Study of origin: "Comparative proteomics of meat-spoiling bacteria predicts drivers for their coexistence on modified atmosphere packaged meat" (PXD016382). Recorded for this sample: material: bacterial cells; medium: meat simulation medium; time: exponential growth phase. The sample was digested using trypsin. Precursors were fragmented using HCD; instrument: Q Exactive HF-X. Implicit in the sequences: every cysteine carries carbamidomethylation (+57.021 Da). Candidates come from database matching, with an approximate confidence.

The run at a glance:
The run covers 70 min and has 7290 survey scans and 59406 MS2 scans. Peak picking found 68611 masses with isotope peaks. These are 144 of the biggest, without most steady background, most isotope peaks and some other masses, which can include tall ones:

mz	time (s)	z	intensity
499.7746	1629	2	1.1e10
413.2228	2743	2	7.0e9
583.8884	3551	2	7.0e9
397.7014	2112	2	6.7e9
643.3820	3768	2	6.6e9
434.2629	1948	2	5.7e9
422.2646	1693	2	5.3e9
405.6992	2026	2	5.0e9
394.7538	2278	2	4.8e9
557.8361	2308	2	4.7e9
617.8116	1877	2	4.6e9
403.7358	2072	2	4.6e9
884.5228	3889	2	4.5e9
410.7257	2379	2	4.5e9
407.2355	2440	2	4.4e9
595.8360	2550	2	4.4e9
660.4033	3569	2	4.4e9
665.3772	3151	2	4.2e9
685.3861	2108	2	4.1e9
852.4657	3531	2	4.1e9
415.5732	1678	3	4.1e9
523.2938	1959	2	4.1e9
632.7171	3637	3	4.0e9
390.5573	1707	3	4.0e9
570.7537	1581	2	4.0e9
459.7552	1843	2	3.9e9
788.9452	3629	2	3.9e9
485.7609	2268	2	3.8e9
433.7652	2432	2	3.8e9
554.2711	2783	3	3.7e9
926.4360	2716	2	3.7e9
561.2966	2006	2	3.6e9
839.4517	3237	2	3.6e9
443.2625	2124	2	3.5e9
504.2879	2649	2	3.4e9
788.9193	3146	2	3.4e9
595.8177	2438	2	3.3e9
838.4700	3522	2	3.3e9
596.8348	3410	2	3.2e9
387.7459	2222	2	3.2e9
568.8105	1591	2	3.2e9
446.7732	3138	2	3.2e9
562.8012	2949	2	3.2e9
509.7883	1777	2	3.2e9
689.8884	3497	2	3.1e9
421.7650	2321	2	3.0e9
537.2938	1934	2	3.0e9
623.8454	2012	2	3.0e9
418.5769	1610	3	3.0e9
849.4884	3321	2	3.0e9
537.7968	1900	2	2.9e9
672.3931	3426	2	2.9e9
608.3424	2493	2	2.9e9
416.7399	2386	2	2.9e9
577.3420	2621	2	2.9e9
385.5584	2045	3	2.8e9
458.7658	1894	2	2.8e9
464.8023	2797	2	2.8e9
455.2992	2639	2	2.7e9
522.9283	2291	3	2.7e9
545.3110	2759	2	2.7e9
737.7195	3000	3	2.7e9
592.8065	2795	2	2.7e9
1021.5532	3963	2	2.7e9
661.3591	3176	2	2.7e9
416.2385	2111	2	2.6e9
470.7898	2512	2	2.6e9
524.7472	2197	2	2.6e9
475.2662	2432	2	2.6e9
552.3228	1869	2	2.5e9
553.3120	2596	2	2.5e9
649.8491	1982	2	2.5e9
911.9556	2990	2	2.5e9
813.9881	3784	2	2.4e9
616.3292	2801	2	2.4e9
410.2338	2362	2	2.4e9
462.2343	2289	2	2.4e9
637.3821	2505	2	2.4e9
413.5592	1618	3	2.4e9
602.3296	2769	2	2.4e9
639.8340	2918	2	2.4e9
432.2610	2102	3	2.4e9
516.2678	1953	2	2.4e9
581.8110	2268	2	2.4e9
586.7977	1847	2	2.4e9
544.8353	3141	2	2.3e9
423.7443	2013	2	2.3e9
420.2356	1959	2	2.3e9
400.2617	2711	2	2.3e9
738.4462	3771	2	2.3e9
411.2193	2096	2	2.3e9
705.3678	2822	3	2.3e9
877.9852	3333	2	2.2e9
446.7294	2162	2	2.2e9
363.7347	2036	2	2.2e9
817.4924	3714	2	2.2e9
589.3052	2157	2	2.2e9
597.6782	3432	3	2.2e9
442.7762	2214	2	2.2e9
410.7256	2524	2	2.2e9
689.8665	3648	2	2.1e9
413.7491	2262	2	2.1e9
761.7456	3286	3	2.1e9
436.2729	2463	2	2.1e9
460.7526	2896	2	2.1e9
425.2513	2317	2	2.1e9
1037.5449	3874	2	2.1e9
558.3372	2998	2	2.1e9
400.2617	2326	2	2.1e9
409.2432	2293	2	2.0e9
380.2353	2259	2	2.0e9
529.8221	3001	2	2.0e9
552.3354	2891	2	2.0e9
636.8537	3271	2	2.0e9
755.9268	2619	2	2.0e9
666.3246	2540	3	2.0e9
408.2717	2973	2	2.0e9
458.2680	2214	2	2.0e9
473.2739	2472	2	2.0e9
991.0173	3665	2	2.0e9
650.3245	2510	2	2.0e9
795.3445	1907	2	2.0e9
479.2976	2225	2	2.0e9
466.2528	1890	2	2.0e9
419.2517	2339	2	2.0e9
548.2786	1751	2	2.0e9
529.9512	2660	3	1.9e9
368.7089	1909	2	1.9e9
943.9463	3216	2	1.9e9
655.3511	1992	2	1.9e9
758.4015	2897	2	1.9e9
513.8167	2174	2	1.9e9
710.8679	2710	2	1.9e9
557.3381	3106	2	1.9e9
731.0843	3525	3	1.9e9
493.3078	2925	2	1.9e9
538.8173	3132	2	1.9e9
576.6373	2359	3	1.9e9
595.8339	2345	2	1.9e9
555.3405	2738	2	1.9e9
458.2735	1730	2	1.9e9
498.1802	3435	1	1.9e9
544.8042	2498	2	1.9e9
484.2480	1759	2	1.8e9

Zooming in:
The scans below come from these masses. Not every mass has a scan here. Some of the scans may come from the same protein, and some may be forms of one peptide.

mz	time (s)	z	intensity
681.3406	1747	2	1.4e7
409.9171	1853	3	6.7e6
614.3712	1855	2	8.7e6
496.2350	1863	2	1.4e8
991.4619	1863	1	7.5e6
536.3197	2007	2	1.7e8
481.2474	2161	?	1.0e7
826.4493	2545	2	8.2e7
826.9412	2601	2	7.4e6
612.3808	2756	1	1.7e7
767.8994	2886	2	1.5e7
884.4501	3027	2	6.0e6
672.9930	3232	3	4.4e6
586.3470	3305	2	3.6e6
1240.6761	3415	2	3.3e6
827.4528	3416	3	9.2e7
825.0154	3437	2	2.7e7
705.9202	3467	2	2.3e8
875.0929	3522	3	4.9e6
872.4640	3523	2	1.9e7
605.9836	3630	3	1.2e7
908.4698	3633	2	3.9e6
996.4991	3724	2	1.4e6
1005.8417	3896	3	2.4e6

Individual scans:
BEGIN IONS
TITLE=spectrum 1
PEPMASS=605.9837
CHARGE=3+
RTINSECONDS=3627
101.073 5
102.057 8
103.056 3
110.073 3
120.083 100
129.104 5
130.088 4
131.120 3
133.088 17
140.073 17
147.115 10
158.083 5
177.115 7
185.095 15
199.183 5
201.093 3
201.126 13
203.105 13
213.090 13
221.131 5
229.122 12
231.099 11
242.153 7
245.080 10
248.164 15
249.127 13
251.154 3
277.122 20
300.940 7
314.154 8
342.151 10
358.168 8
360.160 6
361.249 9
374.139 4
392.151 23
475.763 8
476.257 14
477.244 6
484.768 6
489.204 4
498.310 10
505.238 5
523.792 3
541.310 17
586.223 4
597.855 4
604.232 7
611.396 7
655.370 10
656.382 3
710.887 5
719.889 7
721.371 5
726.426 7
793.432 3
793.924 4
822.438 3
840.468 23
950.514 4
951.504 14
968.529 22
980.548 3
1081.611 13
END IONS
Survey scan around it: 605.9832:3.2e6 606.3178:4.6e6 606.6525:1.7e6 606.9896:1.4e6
Best hit: ETFEDIIQNDLHLTK, secure
Ions assigned: Q immonium (101.073), a1 (102.057), H immonium (110.073), F immonium (120.083), y1-H2O (129.104), y1-NH3 (130.088), y1 (147.115), int. DI-CO (201.126), a2 (203.105), b2-H2O (213.090), int. TF-CO (221.131), int. DI (229.122), b2 (231.099), int. IQ (242.153), int. ED (245.080), y2 (248.164), int. TF (249.127), int. LH (251.154), int. FE (277.122), int. EDI (358.168), b3-H2O (360.160), y3 (361.249), int. FED-H2O (374.139), int. FED (392.151), y8-H2O 2+ (475.763), y8-NH3 2+ (476.257), y8 2+ (484.768), b4-H2O (489.204), y4 (498.310), int. FEDI (505.238), y9 2+ (541.310), y10 2+ (597.855), b5-H2O (604.232), y5 (611.396), y11 2+ (655.370), y12-H2O 2+ (710.887), y12 2+ (719.889), y6 (726.426), y13 2+ (793.432), y7 (840.468), y8-H2O (950.514), y8-NH3 (951.504), y8 (968.529), y9 (1081.611)

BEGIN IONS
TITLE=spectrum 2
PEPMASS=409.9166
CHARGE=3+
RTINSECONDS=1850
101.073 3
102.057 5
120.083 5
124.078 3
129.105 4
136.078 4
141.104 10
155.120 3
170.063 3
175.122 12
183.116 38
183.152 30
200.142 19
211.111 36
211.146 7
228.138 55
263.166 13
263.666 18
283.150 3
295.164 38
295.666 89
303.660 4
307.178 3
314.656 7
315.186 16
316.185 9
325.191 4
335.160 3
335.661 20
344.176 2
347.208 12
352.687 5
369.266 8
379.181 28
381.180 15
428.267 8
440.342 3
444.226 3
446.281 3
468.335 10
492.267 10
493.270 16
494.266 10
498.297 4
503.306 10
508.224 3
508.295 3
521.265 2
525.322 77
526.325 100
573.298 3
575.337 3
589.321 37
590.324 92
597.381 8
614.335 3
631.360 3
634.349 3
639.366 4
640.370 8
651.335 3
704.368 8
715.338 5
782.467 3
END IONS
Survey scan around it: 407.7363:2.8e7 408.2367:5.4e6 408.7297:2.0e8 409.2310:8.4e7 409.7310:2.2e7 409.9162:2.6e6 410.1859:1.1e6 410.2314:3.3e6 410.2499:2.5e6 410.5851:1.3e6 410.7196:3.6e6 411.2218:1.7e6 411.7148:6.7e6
Best hit: RIVVEQGVTAR, probable
Ions assigned: Q immonium (101.073), E immonium (102.057), y1 (175.122), y6-H2O 2+ (307.178), y6 2+ (316.185), y3 (347.208), b3 (369.266), y4-H2O (428.267), a4 (440.342), y4 (446.281), b4 (468.335), y5 (503.306), b5 (597.381), y6-NH3 (614.335), y6 (631.360), b7 (782.467)
Likely co-fragmented peptide: INPIGM(ox)R (2+, m/z 408.73): b2 (228.138), b3 (325.191), y3 (379.181), y4 (492.267), y5 (589.321)

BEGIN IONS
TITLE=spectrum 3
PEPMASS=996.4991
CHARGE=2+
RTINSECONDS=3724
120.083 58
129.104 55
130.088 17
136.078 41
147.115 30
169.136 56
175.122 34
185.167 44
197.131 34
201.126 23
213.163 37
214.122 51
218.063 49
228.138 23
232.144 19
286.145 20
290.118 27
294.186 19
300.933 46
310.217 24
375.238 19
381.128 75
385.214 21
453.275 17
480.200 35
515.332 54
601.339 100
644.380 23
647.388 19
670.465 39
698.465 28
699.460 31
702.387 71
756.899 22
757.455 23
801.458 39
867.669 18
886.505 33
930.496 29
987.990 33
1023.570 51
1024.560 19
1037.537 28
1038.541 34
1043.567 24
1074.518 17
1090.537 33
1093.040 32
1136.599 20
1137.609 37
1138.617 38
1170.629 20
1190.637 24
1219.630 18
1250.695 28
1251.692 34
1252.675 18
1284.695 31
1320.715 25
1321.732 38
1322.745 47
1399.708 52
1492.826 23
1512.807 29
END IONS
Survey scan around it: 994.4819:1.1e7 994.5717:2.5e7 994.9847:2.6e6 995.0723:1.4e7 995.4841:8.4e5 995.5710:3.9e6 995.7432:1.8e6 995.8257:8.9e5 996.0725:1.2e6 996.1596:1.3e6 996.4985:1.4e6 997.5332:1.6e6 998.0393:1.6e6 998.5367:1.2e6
Best hit: GCYVIDNFHEIELLNR, secure
Ions assigned: F immonium (120.083), Y immonium (136.078), y1 (175.122), b2 (218.063), b3 (381.128), y3-NH3 (385.214), b4 (480.200), y4 (515.332), y5 (644.380), y12 2+ (756.899), y6 (757.455), y7 (886.505), prec-NH3 2+ (987.990), y8 (1023.570), y9 (1170.629), y10 (1284.695), y11 (1399.708), y12 (1512.807)

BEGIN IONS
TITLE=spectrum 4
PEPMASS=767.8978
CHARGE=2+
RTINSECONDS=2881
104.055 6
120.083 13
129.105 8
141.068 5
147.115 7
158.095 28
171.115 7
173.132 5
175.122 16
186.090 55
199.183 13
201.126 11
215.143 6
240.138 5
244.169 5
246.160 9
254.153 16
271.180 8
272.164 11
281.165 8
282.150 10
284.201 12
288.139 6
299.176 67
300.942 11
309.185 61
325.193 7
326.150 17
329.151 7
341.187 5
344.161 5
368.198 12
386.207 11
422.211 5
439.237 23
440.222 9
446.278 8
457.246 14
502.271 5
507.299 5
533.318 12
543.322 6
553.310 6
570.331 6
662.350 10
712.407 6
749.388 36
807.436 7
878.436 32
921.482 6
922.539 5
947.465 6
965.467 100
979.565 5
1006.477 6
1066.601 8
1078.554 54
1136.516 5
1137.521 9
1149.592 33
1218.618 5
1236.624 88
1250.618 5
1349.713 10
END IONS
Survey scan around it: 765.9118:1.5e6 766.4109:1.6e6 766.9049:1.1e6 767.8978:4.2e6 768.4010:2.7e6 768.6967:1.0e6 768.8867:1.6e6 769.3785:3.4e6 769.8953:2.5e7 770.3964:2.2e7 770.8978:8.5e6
Best hit: NALSALSESESSIAR, secure
Ions assigned: a2 (158.095), int. LS-CO (173.132), y1 (175.122), b2 (186.090), int. LS (201.126), y2 (246.160), int. ALS-H2O (254.153), a3 (271.180), int. ALS (272.164), b3-H2O (281.165), b3-NH3 (282.150), b3 (299.176), b4-H2O (368.198), b4 (386.207), b5-H2O (439.237), b5-NH3 (440.222), y4 (446.278), b5 (457.246), b6-NH3 (553.310), b6 (570.331), y6 (662.350), y7 (749.388), y8 (878.436), y9-H2O (947.465), y9 (965.467), y10 (1078.554), y11 (1149.592), y12-H2O (1218.618), y12 (1236.624), y13 (1349.713)

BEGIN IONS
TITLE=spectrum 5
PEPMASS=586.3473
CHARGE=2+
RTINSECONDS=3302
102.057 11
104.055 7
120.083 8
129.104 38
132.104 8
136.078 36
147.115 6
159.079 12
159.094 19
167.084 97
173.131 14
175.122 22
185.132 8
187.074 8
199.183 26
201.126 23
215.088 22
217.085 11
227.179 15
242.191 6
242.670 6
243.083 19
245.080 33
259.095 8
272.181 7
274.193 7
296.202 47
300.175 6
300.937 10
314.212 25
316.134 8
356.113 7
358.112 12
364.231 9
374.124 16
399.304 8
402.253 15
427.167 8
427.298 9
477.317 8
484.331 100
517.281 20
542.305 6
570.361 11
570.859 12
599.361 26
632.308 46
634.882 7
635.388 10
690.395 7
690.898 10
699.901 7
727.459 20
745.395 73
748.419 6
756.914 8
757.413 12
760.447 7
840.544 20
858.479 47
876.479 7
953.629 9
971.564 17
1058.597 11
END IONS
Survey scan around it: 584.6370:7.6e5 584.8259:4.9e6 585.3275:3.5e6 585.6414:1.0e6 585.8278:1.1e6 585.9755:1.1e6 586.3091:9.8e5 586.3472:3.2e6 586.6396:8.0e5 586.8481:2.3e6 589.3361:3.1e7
Best hit: LSLLIDDINR, secure
Ions assigned: a2 (173.131), y1 (175.122), b2 (201.126), b3-H2O (296.202), b3 (314.212), a4 (399.304), y3 (402.253), b4 (427.298), y4 (517.281), y5 (632.308), y6 (745.395), y7 (858.479), y8 (971.564), y9 (1058.597)

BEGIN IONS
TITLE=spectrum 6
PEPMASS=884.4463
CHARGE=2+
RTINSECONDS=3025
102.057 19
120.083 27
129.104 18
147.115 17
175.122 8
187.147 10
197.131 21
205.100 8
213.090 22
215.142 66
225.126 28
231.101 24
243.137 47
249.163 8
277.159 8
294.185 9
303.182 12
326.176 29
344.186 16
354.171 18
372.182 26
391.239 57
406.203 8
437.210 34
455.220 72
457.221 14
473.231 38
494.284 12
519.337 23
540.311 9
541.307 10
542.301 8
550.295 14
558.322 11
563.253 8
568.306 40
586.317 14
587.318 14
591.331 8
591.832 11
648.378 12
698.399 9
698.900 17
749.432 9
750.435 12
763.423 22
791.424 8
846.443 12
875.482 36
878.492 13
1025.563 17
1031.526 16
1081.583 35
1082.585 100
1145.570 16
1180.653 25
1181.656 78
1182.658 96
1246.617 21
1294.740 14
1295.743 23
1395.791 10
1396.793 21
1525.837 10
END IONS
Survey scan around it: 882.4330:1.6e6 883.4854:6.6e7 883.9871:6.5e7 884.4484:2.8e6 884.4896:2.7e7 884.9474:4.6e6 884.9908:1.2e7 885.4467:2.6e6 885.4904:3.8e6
Best hit: FGFGLTNGQTEEAIQR, probable
Ions assigned: E immonium (102.057), F immonium (120.083), y1 (175.122), b2 (205.100), y2 (303.182), y7 (846.443), y9 (1031.526), y10 (1145.570), y11 (1246.617)
Likely co-fragmented peptide: ELETIVGFQTEKPFK (2+, m/z 883.49): y1 (147.115), b2 (243.137), y2 (294.185), b3 (372.182), y3 (391.239), b4 (473.231), y4 (519.337), b5 (586.317), y5 (648.378), y6 (749.432), y9 (1081.583), y10 (1180.653)

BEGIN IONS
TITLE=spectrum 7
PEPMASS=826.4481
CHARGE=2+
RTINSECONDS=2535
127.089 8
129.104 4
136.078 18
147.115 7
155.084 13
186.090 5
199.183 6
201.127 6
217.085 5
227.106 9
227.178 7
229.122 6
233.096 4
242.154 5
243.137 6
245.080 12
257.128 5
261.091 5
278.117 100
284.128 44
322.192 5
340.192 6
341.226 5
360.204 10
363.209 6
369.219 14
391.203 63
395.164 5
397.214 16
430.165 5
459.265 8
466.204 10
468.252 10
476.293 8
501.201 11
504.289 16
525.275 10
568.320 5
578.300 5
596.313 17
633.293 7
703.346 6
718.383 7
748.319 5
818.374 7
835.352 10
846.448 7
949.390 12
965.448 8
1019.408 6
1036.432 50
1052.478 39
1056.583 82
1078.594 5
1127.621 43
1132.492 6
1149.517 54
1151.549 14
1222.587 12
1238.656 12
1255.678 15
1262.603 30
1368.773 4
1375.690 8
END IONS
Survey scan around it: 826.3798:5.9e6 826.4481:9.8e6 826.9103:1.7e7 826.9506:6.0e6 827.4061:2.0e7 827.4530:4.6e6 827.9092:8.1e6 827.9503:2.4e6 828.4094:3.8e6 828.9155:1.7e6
Best hit: GPELQAPIQNSEQLK, secure
Ions assigned: a2 (127.089), y1-H2O (129.104), y1 (147.115), b2 (155.084), b3 (284.128), int. PEL (340.192), a4 (369.219), b4 (397.214), int. PELQ (468.252), b5 (525.275), a6 (568.320), b6-H2O (578.300), b6 (596.313), y6 (718.383), y7 (846.448), y9 (1056.583), y10 (1127.621), y11-NH3 (1238.656), y11 (1255.678), y12 (1368.773)

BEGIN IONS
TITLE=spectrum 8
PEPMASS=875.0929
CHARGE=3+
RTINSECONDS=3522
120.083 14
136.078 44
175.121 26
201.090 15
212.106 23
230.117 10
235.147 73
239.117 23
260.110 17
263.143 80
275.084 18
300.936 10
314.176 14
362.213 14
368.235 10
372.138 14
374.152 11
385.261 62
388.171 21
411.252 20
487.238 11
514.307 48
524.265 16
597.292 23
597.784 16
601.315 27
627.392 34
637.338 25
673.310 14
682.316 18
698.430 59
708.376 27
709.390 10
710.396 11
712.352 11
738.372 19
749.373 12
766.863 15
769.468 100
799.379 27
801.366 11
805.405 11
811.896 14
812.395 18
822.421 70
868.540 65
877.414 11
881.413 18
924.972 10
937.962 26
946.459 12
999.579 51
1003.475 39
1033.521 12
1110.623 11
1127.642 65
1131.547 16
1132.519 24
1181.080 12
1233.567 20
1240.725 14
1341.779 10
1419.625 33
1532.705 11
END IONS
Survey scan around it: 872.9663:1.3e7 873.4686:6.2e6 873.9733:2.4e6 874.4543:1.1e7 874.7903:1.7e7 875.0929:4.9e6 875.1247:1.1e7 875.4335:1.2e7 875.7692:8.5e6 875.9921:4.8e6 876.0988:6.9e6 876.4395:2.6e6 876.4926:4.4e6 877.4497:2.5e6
Best hit: VYVCNILTQLGETEGFSDADHVR, probable
Ions assigned: F immonium (120.083), Y immonium (136.078), y1 (175.121), a2 (235.147), b2 (263.143), b3 (362.213), int. VCN (374.152), int. CNI (388.171), y3 (411.252), int. VCNI (487.238), y6 (712.352), b6 (749.373), y14 2+ (766.863), y7 (799.379), y16 2+ (881.413), y17 2+ (937.962), y8 (946.459), y9 (1003.475), y20 2+ (1131.547), y10 (1132.519), y21 2+ (1181.080), y11 (1233.567), y13 (1419.625), y14 (1532.705)

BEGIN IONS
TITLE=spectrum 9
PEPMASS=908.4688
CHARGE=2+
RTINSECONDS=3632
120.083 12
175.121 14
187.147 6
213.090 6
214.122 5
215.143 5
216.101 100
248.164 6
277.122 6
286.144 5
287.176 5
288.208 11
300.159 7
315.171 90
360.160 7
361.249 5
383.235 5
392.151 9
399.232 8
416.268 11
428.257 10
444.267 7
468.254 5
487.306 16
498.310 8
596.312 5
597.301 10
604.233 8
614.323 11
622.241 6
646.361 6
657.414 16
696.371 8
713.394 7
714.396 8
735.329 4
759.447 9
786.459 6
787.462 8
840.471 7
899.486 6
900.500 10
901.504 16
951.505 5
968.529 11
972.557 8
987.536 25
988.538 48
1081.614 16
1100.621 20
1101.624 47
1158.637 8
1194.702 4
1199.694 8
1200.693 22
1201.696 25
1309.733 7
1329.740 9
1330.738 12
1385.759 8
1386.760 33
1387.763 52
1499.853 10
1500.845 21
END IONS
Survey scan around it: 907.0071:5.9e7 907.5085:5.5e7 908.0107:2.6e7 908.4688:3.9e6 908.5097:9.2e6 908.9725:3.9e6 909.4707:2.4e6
The same neutral mass as scan 1, at another charge and at about the same time. The peaks in common include scan 1's y2, y3, y4, y7, y8 and y9.
Best hit: ETFEDIIQNDLHLTK, probable
Ions assigned: F immonium (120.083), b2-H2O (213.090), y2 (248.164), b3-H2O (360.160), y3 (361.249), y4 (498.310), b5-H2O (604.233), b5 (622.241), y11-H2O 2+ (646.361), b6 (735.329), y7 (840.471), y8-NH3 (951.505), y8 (968.529), y9 (1081.614), y10 (1194.702), y11 (1309.733)

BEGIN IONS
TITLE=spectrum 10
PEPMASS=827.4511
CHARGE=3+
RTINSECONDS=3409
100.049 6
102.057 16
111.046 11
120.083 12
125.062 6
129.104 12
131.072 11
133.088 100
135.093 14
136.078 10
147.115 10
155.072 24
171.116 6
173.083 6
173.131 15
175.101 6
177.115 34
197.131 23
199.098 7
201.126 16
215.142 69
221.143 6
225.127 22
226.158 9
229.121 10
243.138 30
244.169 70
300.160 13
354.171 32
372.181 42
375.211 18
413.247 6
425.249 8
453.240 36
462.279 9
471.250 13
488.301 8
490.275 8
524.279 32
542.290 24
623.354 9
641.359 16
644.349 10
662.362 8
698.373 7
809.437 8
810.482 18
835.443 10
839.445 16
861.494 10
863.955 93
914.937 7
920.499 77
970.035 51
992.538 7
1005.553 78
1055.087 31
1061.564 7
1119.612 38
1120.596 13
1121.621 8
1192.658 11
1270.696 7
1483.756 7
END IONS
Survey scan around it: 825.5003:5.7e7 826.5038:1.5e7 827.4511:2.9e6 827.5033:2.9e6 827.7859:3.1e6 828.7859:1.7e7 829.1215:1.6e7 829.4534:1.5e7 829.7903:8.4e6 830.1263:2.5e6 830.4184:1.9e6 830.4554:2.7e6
Best hit: EIEVAVLGNERPEVSLAGEIMPK, secure
Ions assigned: a1 (102.057), y1-H2O (129.104), y1 (147.115), int. VA (171.116), int. SL-CO (173.131), int. SL (201.126), a2 (215.142), b2-H2O (225.127), y2-H2O (226.158), int. EV (229.121), b2 (243.138), y2 (244.169), int. EVA (300.160), b3-H2O (354.171), b3 (372.181), y3 (375.211), int. IEVA (413.247), b4-H2O (453.240), b4 (471.250), y4 (488.301), b5-H2O (524.279), b5 (542.290), b6-H2O (623.354), b6 (641.359), y15 2+ (835.443), y16 2+ (863.955), y17 2+ (920.499), y18 2+ (970.035), y19 2+ (1005.553), y20 2+ (1055.087), y21 2+ (1119.612), b11-H2O (1192.658), y12 (1270.696)

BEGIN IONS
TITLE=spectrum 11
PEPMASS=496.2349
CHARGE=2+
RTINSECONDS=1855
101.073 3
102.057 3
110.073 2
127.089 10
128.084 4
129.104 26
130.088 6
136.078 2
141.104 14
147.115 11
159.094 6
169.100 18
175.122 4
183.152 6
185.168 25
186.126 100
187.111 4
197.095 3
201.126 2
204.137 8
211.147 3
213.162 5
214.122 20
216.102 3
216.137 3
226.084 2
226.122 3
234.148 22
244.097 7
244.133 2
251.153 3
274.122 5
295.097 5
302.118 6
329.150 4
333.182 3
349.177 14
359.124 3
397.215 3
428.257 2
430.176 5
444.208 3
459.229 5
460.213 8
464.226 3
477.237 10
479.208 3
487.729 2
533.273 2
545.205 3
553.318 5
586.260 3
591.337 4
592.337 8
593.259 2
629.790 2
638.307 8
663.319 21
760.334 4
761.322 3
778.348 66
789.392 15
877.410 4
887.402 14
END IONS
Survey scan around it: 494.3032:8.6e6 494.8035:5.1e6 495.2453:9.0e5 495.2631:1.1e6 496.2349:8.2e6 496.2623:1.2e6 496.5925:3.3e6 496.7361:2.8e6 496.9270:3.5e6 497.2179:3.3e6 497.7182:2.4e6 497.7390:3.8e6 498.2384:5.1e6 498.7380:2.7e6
Best hit: NVDWQDSK, secure
Ions assigned: Q immonium (101.073), y1-H2O (129.104), y1-NH3 (130.088), y1 (147.115), W immonium (159.094), a2 (186.126), b2-NH3 (197.095), b2 (214.122), int. QD-CO (216.102), y2-H2O (216.137), y2 (234.148), int. QD (244.097), int. DW-CO (274.122), int. DW (302.118), b3 (329.150), y3 (349.177), int. DWQ (430.176), y4-H2O (459.229), y4-NH3 (460.213), y4 (477.237), int. DWQD (545.205), y5 (663.319), y6-H2O (760.334), y6-NH3 (761.322), y6 (778.348), y7 (877.410)

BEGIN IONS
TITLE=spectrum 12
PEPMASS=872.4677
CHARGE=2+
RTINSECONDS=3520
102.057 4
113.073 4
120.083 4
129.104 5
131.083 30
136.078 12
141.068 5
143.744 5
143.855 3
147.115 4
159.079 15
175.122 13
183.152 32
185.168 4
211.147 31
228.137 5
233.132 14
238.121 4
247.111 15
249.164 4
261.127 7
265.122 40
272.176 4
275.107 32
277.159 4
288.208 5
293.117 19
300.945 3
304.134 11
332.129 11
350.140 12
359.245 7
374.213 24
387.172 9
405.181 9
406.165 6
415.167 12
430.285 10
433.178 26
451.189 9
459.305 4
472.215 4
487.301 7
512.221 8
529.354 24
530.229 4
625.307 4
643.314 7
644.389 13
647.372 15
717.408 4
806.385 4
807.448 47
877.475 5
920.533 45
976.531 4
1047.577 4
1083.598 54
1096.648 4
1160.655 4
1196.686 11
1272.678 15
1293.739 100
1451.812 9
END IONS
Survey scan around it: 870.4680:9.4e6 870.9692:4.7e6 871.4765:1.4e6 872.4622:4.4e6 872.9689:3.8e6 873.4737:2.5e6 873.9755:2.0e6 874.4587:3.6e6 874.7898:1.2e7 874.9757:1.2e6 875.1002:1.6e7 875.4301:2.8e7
Best hit: EYGTPLYIYDVAAIR, secure
Ions assigned: a1 (102.057), int. GT-CO (131.083), Y immonium (136.078), int. GT-H2O (141.068), int. GT (159.079), y1 (175.122), int. PL-CO (183.152), int. PL (211.147), int. LY-CO (249.164), a2 (265.122), b2-H2O (275.107), int. LY (277.159), y2 (288.208), b2 (293.117), b3-H2O (332.129), b3 (350.140), y3 (359.245), int. PLY (374.213), y4 (430.285), b4-H2O (433.178), b4 (451.189), int. PLYI (487.301), y5 (529.354), b5-H2O (530.229), b6-H2O (643.314), y11 2+ (647.372), y13-H2O 2+ (717.408), b7-H2O (806.385), y7 (807.448), y8 (920.533), y9 (1083.598), y10 (1196.686), y11 (1293.739), y13 (1451.812)

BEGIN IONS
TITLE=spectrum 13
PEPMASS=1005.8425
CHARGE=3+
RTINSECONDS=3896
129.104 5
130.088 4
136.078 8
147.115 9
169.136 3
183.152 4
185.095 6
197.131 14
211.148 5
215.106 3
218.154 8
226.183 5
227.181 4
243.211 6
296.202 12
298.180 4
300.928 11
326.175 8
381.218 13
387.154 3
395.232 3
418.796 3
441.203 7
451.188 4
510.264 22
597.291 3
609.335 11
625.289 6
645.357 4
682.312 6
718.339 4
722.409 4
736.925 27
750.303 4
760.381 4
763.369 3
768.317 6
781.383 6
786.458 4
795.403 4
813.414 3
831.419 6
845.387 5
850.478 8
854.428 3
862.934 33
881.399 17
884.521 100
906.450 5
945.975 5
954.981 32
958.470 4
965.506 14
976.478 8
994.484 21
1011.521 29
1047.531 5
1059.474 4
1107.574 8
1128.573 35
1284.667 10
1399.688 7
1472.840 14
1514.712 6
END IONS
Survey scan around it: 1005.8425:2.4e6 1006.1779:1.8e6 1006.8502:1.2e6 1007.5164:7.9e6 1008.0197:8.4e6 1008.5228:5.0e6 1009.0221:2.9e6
Best hit: YADTSTELIIPSPLDDGVYDQIVEYAK, secure
Ions assigned: y1-H2O (129.104), y1-NH3 (130.088), Y immonium (136.078), y1 (147.115), int. IP-CO (183.152), int. PS (185.095), int. IP (211.148), y2 (218.154), int. LI (227.181), int. IPS (298.180), int. PLD (326.175), y3 (381.218), int. DDGV (387.154), int. IPSP (395.232), int. PLDD (441.203), b4 (451.188), y4 (510.264), y5 (609.335), int. PSPLDD (625.289), y6 (722.409), b7-H2O (750.303), b7 (768.317), y7 (850.478), y15-NH3 2+ (854.428), y15 2+ (862.934), b8 (881.399), y16 2+ (906.450), y17-H2O 2+ (945.975), y17 2+ (954.981), y8 (965.506), b9-H2O (976.478), b9 (994.484), y18 2+ (1011.521), b10 (1107.574), y9 (1128.573), y11 (1284.667), y12 (1399.688), y13 (1514.712)

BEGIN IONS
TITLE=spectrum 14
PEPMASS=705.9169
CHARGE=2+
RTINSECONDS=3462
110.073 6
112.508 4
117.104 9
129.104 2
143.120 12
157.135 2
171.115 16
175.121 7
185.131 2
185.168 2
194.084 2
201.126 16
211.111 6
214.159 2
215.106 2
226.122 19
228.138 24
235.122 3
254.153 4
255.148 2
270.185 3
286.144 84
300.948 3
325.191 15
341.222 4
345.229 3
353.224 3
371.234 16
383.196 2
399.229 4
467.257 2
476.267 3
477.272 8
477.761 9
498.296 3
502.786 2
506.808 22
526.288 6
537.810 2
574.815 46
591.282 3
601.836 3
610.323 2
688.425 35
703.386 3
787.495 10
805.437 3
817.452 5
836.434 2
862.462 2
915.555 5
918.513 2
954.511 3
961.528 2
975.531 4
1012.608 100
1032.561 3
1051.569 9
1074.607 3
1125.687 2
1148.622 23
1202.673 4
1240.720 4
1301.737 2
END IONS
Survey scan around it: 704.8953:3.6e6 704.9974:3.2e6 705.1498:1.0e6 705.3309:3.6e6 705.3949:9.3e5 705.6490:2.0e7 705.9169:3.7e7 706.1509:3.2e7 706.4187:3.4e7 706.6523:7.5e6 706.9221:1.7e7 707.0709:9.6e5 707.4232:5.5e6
Best hit: AVDIPQVPFVAVR, secure
Ions assigned: a2 (143.120), b2 (171.115), y1 (175.121), int. VD (215.106), int. PQ (226.122), int. VAV (270.185), b3 (286.144), int. PQV (325.191), y3 (345.229), a4 (371.234), b4 (399.229), y9-NH3 2+ (498.296), y9 2+ (506.808), y6 (688.425), y7 (787.495), y8 (915.555), y9 (1012.608), y10 (1125.687), y11 (1240.720)
Likely co-fragmented peptide: VQIVSDHGPVIGVIASVPPHLLSEAER (4+, m/z 705.65): b2 (228.138), b3 (341.222), y5 (591.282), y7 (817.452), b8 (836.434), y8 (954.511), b10 (1032.561), y9 (1051.569), y10 (1148.622), b12 (1202.673), b13 (1301.737)

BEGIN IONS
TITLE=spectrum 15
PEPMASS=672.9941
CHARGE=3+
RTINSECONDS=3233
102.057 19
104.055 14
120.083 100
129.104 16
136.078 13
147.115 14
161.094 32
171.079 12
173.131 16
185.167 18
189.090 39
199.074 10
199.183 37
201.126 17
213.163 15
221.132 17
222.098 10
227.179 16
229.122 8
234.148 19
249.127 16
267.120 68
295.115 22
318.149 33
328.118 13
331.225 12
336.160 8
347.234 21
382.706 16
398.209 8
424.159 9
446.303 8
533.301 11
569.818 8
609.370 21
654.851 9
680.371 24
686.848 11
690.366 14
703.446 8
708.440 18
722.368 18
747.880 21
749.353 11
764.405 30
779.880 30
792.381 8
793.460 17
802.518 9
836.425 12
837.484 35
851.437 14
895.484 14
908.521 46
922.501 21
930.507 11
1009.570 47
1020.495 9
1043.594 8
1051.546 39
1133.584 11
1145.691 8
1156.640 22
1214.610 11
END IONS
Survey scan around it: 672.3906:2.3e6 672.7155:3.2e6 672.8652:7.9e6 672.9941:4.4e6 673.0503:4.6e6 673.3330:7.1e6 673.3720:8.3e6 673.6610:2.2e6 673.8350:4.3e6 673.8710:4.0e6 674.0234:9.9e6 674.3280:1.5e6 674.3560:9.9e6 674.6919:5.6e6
Best hit: ESELDAAM(ox)TEAFLFDRR, probable
Ions assigned: a1 (102.057), M immonium (104.055), F immonium (120.083), a2 (189.090), b2-H2O (199.074), b3-H2O (328.118), y2 (331.225), y11-CH4SO 2+ (654.851), y11 2+ (686.848), y12-CH4SO 2+ (690.366), y12 2+ (722.368), y13-CH4SO 2+ (747.880), y13 2+ (779.880), y14 2+ (836.425)
Likely co-fragmented peptide: MYEEIFSGLEK (2+, m/z 673.33): y1 (147.115), b2 (295.115), b3 (424.159), y5 (533.301), y6 (680.371), y7 (793.460), y8 (922.501), y9 (1051.546), y10 (1214.610)

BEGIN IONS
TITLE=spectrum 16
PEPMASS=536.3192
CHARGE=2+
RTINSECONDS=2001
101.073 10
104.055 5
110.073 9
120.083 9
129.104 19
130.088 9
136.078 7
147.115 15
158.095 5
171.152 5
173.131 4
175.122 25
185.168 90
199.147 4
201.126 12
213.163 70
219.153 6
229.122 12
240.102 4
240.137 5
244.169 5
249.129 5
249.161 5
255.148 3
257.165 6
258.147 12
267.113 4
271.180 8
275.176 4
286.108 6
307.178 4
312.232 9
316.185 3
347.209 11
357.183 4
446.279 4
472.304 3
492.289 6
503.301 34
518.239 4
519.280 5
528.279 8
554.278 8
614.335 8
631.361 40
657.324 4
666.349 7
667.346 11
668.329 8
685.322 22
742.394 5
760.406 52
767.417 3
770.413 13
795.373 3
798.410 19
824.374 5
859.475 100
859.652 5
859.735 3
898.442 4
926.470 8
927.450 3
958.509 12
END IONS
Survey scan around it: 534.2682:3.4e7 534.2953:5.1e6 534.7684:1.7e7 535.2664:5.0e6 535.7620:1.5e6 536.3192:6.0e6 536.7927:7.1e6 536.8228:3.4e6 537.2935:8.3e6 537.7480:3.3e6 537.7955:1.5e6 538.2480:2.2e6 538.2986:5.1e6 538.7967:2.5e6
Relative to scan 2, this peptide measures about 156.10 Da lighter. Shared peaks include that scan's y1, y3, y4, y5, y6 and y6 2+. Shifted by that mass: scan 2's b3 to 213.163 (b2 here), b4 to 312.232 (b3 here).
Best hit: IVVEQGVTAR, secure
Ions assigned: Q immonium (101.073), y1-NH3 (158.095), int. VV-CO (171.152), int. VT-CO (173.131), y1 (175.122), a2 (185.168), int. VV (199.147), int. VT (201.126), b2 (213.163), int. VE (229.122), int. GVT-H2O (240.137), int. GVT (258.147), y6-H2O 2+ (307.178), b3 (312.232), y6 2+ (316.185), y3 (347.209), int. VEQ (357.183), y4 (446.279), y5 (503.301), y6-NH3 (614.335), y6 (631.361), y7-H2O (742.394), y7 (760.406), y8 (859.475)

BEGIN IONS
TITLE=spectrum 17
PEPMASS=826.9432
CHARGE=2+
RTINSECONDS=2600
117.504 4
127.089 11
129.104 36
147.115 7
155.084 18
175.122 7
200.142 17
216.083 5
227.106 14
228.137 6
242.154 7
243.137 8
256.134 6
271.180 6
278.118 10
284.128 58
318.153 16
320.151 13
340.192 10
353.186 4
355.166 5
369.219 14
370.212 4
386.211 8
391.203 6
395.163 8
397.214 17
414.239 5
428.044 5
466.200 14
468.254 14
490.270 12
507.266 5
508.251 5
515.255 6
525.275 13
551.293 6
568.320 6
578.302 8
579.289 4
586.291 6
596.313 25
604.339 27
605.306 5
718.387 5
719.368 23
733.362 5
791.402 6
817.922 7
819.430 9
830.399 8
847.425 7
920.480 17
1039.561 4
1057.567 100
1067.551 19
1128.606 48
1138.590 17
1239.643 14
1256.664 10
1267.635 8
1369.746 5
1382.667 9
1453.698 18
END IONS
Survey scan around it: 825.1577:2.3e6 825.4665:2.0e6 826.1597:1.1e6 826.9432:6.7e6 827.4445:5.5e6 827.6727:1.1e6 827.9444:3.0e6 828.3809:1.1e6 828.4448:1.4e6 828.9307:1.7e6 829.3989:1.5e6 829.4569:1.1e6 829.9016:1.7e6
Against scan 7, this peptide measures about 0.99 Da heavier. Shared peaks include that scan's b2, b3, b4, b5, b6 and y1. Shifted by that mass: that scan's y6 to 719.368, y7 to 847.425, y9 to 1057.567, y10 to 1128.606, y11 to 1256.664.
Best hit: GPELQAPIQN(deam)SEQLK, secure
Ions assigned: a2 (127.089), y1-H2O (129.104), y1 (147.115), b2 (155.084), int. PE (227.106), int. LQ (242.154), int. EL (243.137), a3 (256.134), b3 (284.128), int. PEL (340.192), a4 (369.219), b4 (397.214), int. PELQ (468.254), b5-H2O (507.266), b5-NH3 (508.251), b5 (525.275), a6 (568.320), b6-H2O (578.302), b6-NH3 (579.289), b6 (596.313), y5 (604.339), y6 (719.368), y7-NH3 (830.399), y7 (847.425), y9-H2O (1039.561), y9 (1057.567), y10 (1128.606), y11-NH3 (1239.643), y11 (1256.664), y12 (1369.746)

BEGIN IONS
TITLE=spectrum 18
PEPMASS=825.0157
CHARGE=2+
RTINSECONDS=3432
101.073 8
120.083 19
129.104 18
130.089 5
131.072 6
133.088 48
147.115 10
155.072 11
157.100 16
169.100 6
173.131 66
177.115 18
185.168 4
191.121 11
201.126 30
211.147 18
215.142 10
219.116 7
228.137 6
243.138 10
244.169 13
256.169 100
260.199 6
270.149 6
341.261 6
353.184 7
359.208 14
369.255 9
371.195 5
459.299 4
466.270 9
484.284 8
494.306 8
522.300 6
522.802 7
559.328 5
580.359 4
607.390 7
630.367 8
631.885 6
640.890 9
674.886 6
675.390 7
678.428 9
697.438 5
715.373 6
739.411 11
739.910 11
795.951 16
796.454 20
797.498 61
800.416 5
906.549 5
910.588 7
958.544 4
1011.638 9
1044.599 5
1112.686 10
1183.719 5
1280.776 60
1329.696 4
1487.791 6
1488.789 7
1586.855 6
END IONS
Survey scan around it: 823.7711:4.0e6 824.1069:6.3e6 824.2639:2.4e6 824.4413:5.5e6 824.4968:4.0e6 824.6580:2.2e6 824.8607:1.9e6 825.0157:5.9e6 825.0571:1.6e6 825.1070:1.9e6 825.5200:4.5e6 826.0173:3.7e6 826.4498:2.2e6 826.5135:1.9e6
Best hit: GVVLPATTIPLQLQAK, secure
Ions assigned: Q immonium (101.073), a2 (129.104), y1-NH3 (130.089), y1 (147.115), b2 (157.100), int. PA (169.100), y2-NH3 (201.126), int. LP (211.147), int. TI (215.142), b3 (256.169), int. PAT (270.149), a4 (341.261), b4 (369.255), int. PATT (371.195), y4 (459.299), int. PATTI (484.284), y12-H2O 2+ (631.885), y12 2+ (640.890), y13 2+ (697.438), y7 (797.498), y8 (910.588), y9 (1011.638), y10 (1112.686), y11 (1183.719), y12 (1280.776)

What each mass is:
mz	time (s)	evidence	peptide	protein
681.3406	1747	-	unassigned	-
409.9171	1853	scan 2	RIVVEQGVTAR	ddl
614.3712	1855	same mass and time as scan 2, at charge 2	RIVVEQGVTAR	ddl
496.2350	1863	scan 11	NVDWQDSK	ddl
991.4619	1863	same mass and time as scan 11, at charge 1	NVDWQDSK	ddl
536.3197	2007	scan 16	IVVEQGVTAR	ddl
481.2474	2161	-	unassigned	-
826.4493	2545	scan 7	GPELQAPIQNSEQLK	ddl
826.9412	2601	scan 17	GPELQAPIQN(deam)SEQLK	ddl
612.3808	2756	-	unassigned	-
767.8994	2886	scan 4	NALSALSESESSIAR	mgfK
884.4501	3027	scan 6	FGFGLTNGQTEEAIQR	lysA
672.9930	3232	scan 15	ESELDAAM(ox)TEAFLFDRR	ddl
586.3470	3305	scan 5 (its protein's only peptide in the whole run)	LSLLIDDINR	UPF0342 protein MX635_07290 (A0AAW8R8U0) (rests on one peptide)
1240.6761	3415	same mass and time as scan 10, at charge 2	EIEVAVLGNERPEVSLAGEIMPK	ddl
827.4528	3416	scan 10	EIEVAVLGNERPEVSLAGEIMPK	ddl
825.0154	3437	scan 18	GVVLPATTIPLQLQAK	mgfK
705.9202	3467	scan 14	AVDIPQVPFVAVR	ddl
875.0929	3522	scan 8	VYVCNILTQLGETEGFSDADHVR	mgfK
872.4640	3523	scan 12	EYGTPLYIYDVAAIR	lysA
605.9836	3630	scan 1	ETFEDIIQNDLHLTK	lysA
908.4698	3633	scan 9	ETFEDIIQNDLHLTK	lysA
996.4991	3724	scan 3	GCYVIDNFHEIELLNR	lysA
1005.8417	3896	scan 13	YADTSTELIIPSPLDDGVYDQIVEYAK	ddl

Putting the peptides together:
- Scans 1, 3, 6, 9 and 12: 4 peptides of Diaminopimelate decarboxylase (lysA, A0A1D2KJ48). These scans cover residues 28-42, 126-141, 177-192 and 421-435 of its 436 residues.
- Scans 2, 7, 10, 11, 13, 14, 15, 16 and 17: 8 peptides of D-alanine--D-alanine ligase (ddl, A0A1D2KKK7). These scans cover residues 51-65, 150-170, 203-252 and 265-291 of its 369 residues.
- Scans 4, 8 and 18: 3 peptides of Gluconeogenesis factor (mgfK, A0A291KGG2). These scans cover residues 63-77, 124-139 and 217-239 of its 321 residues.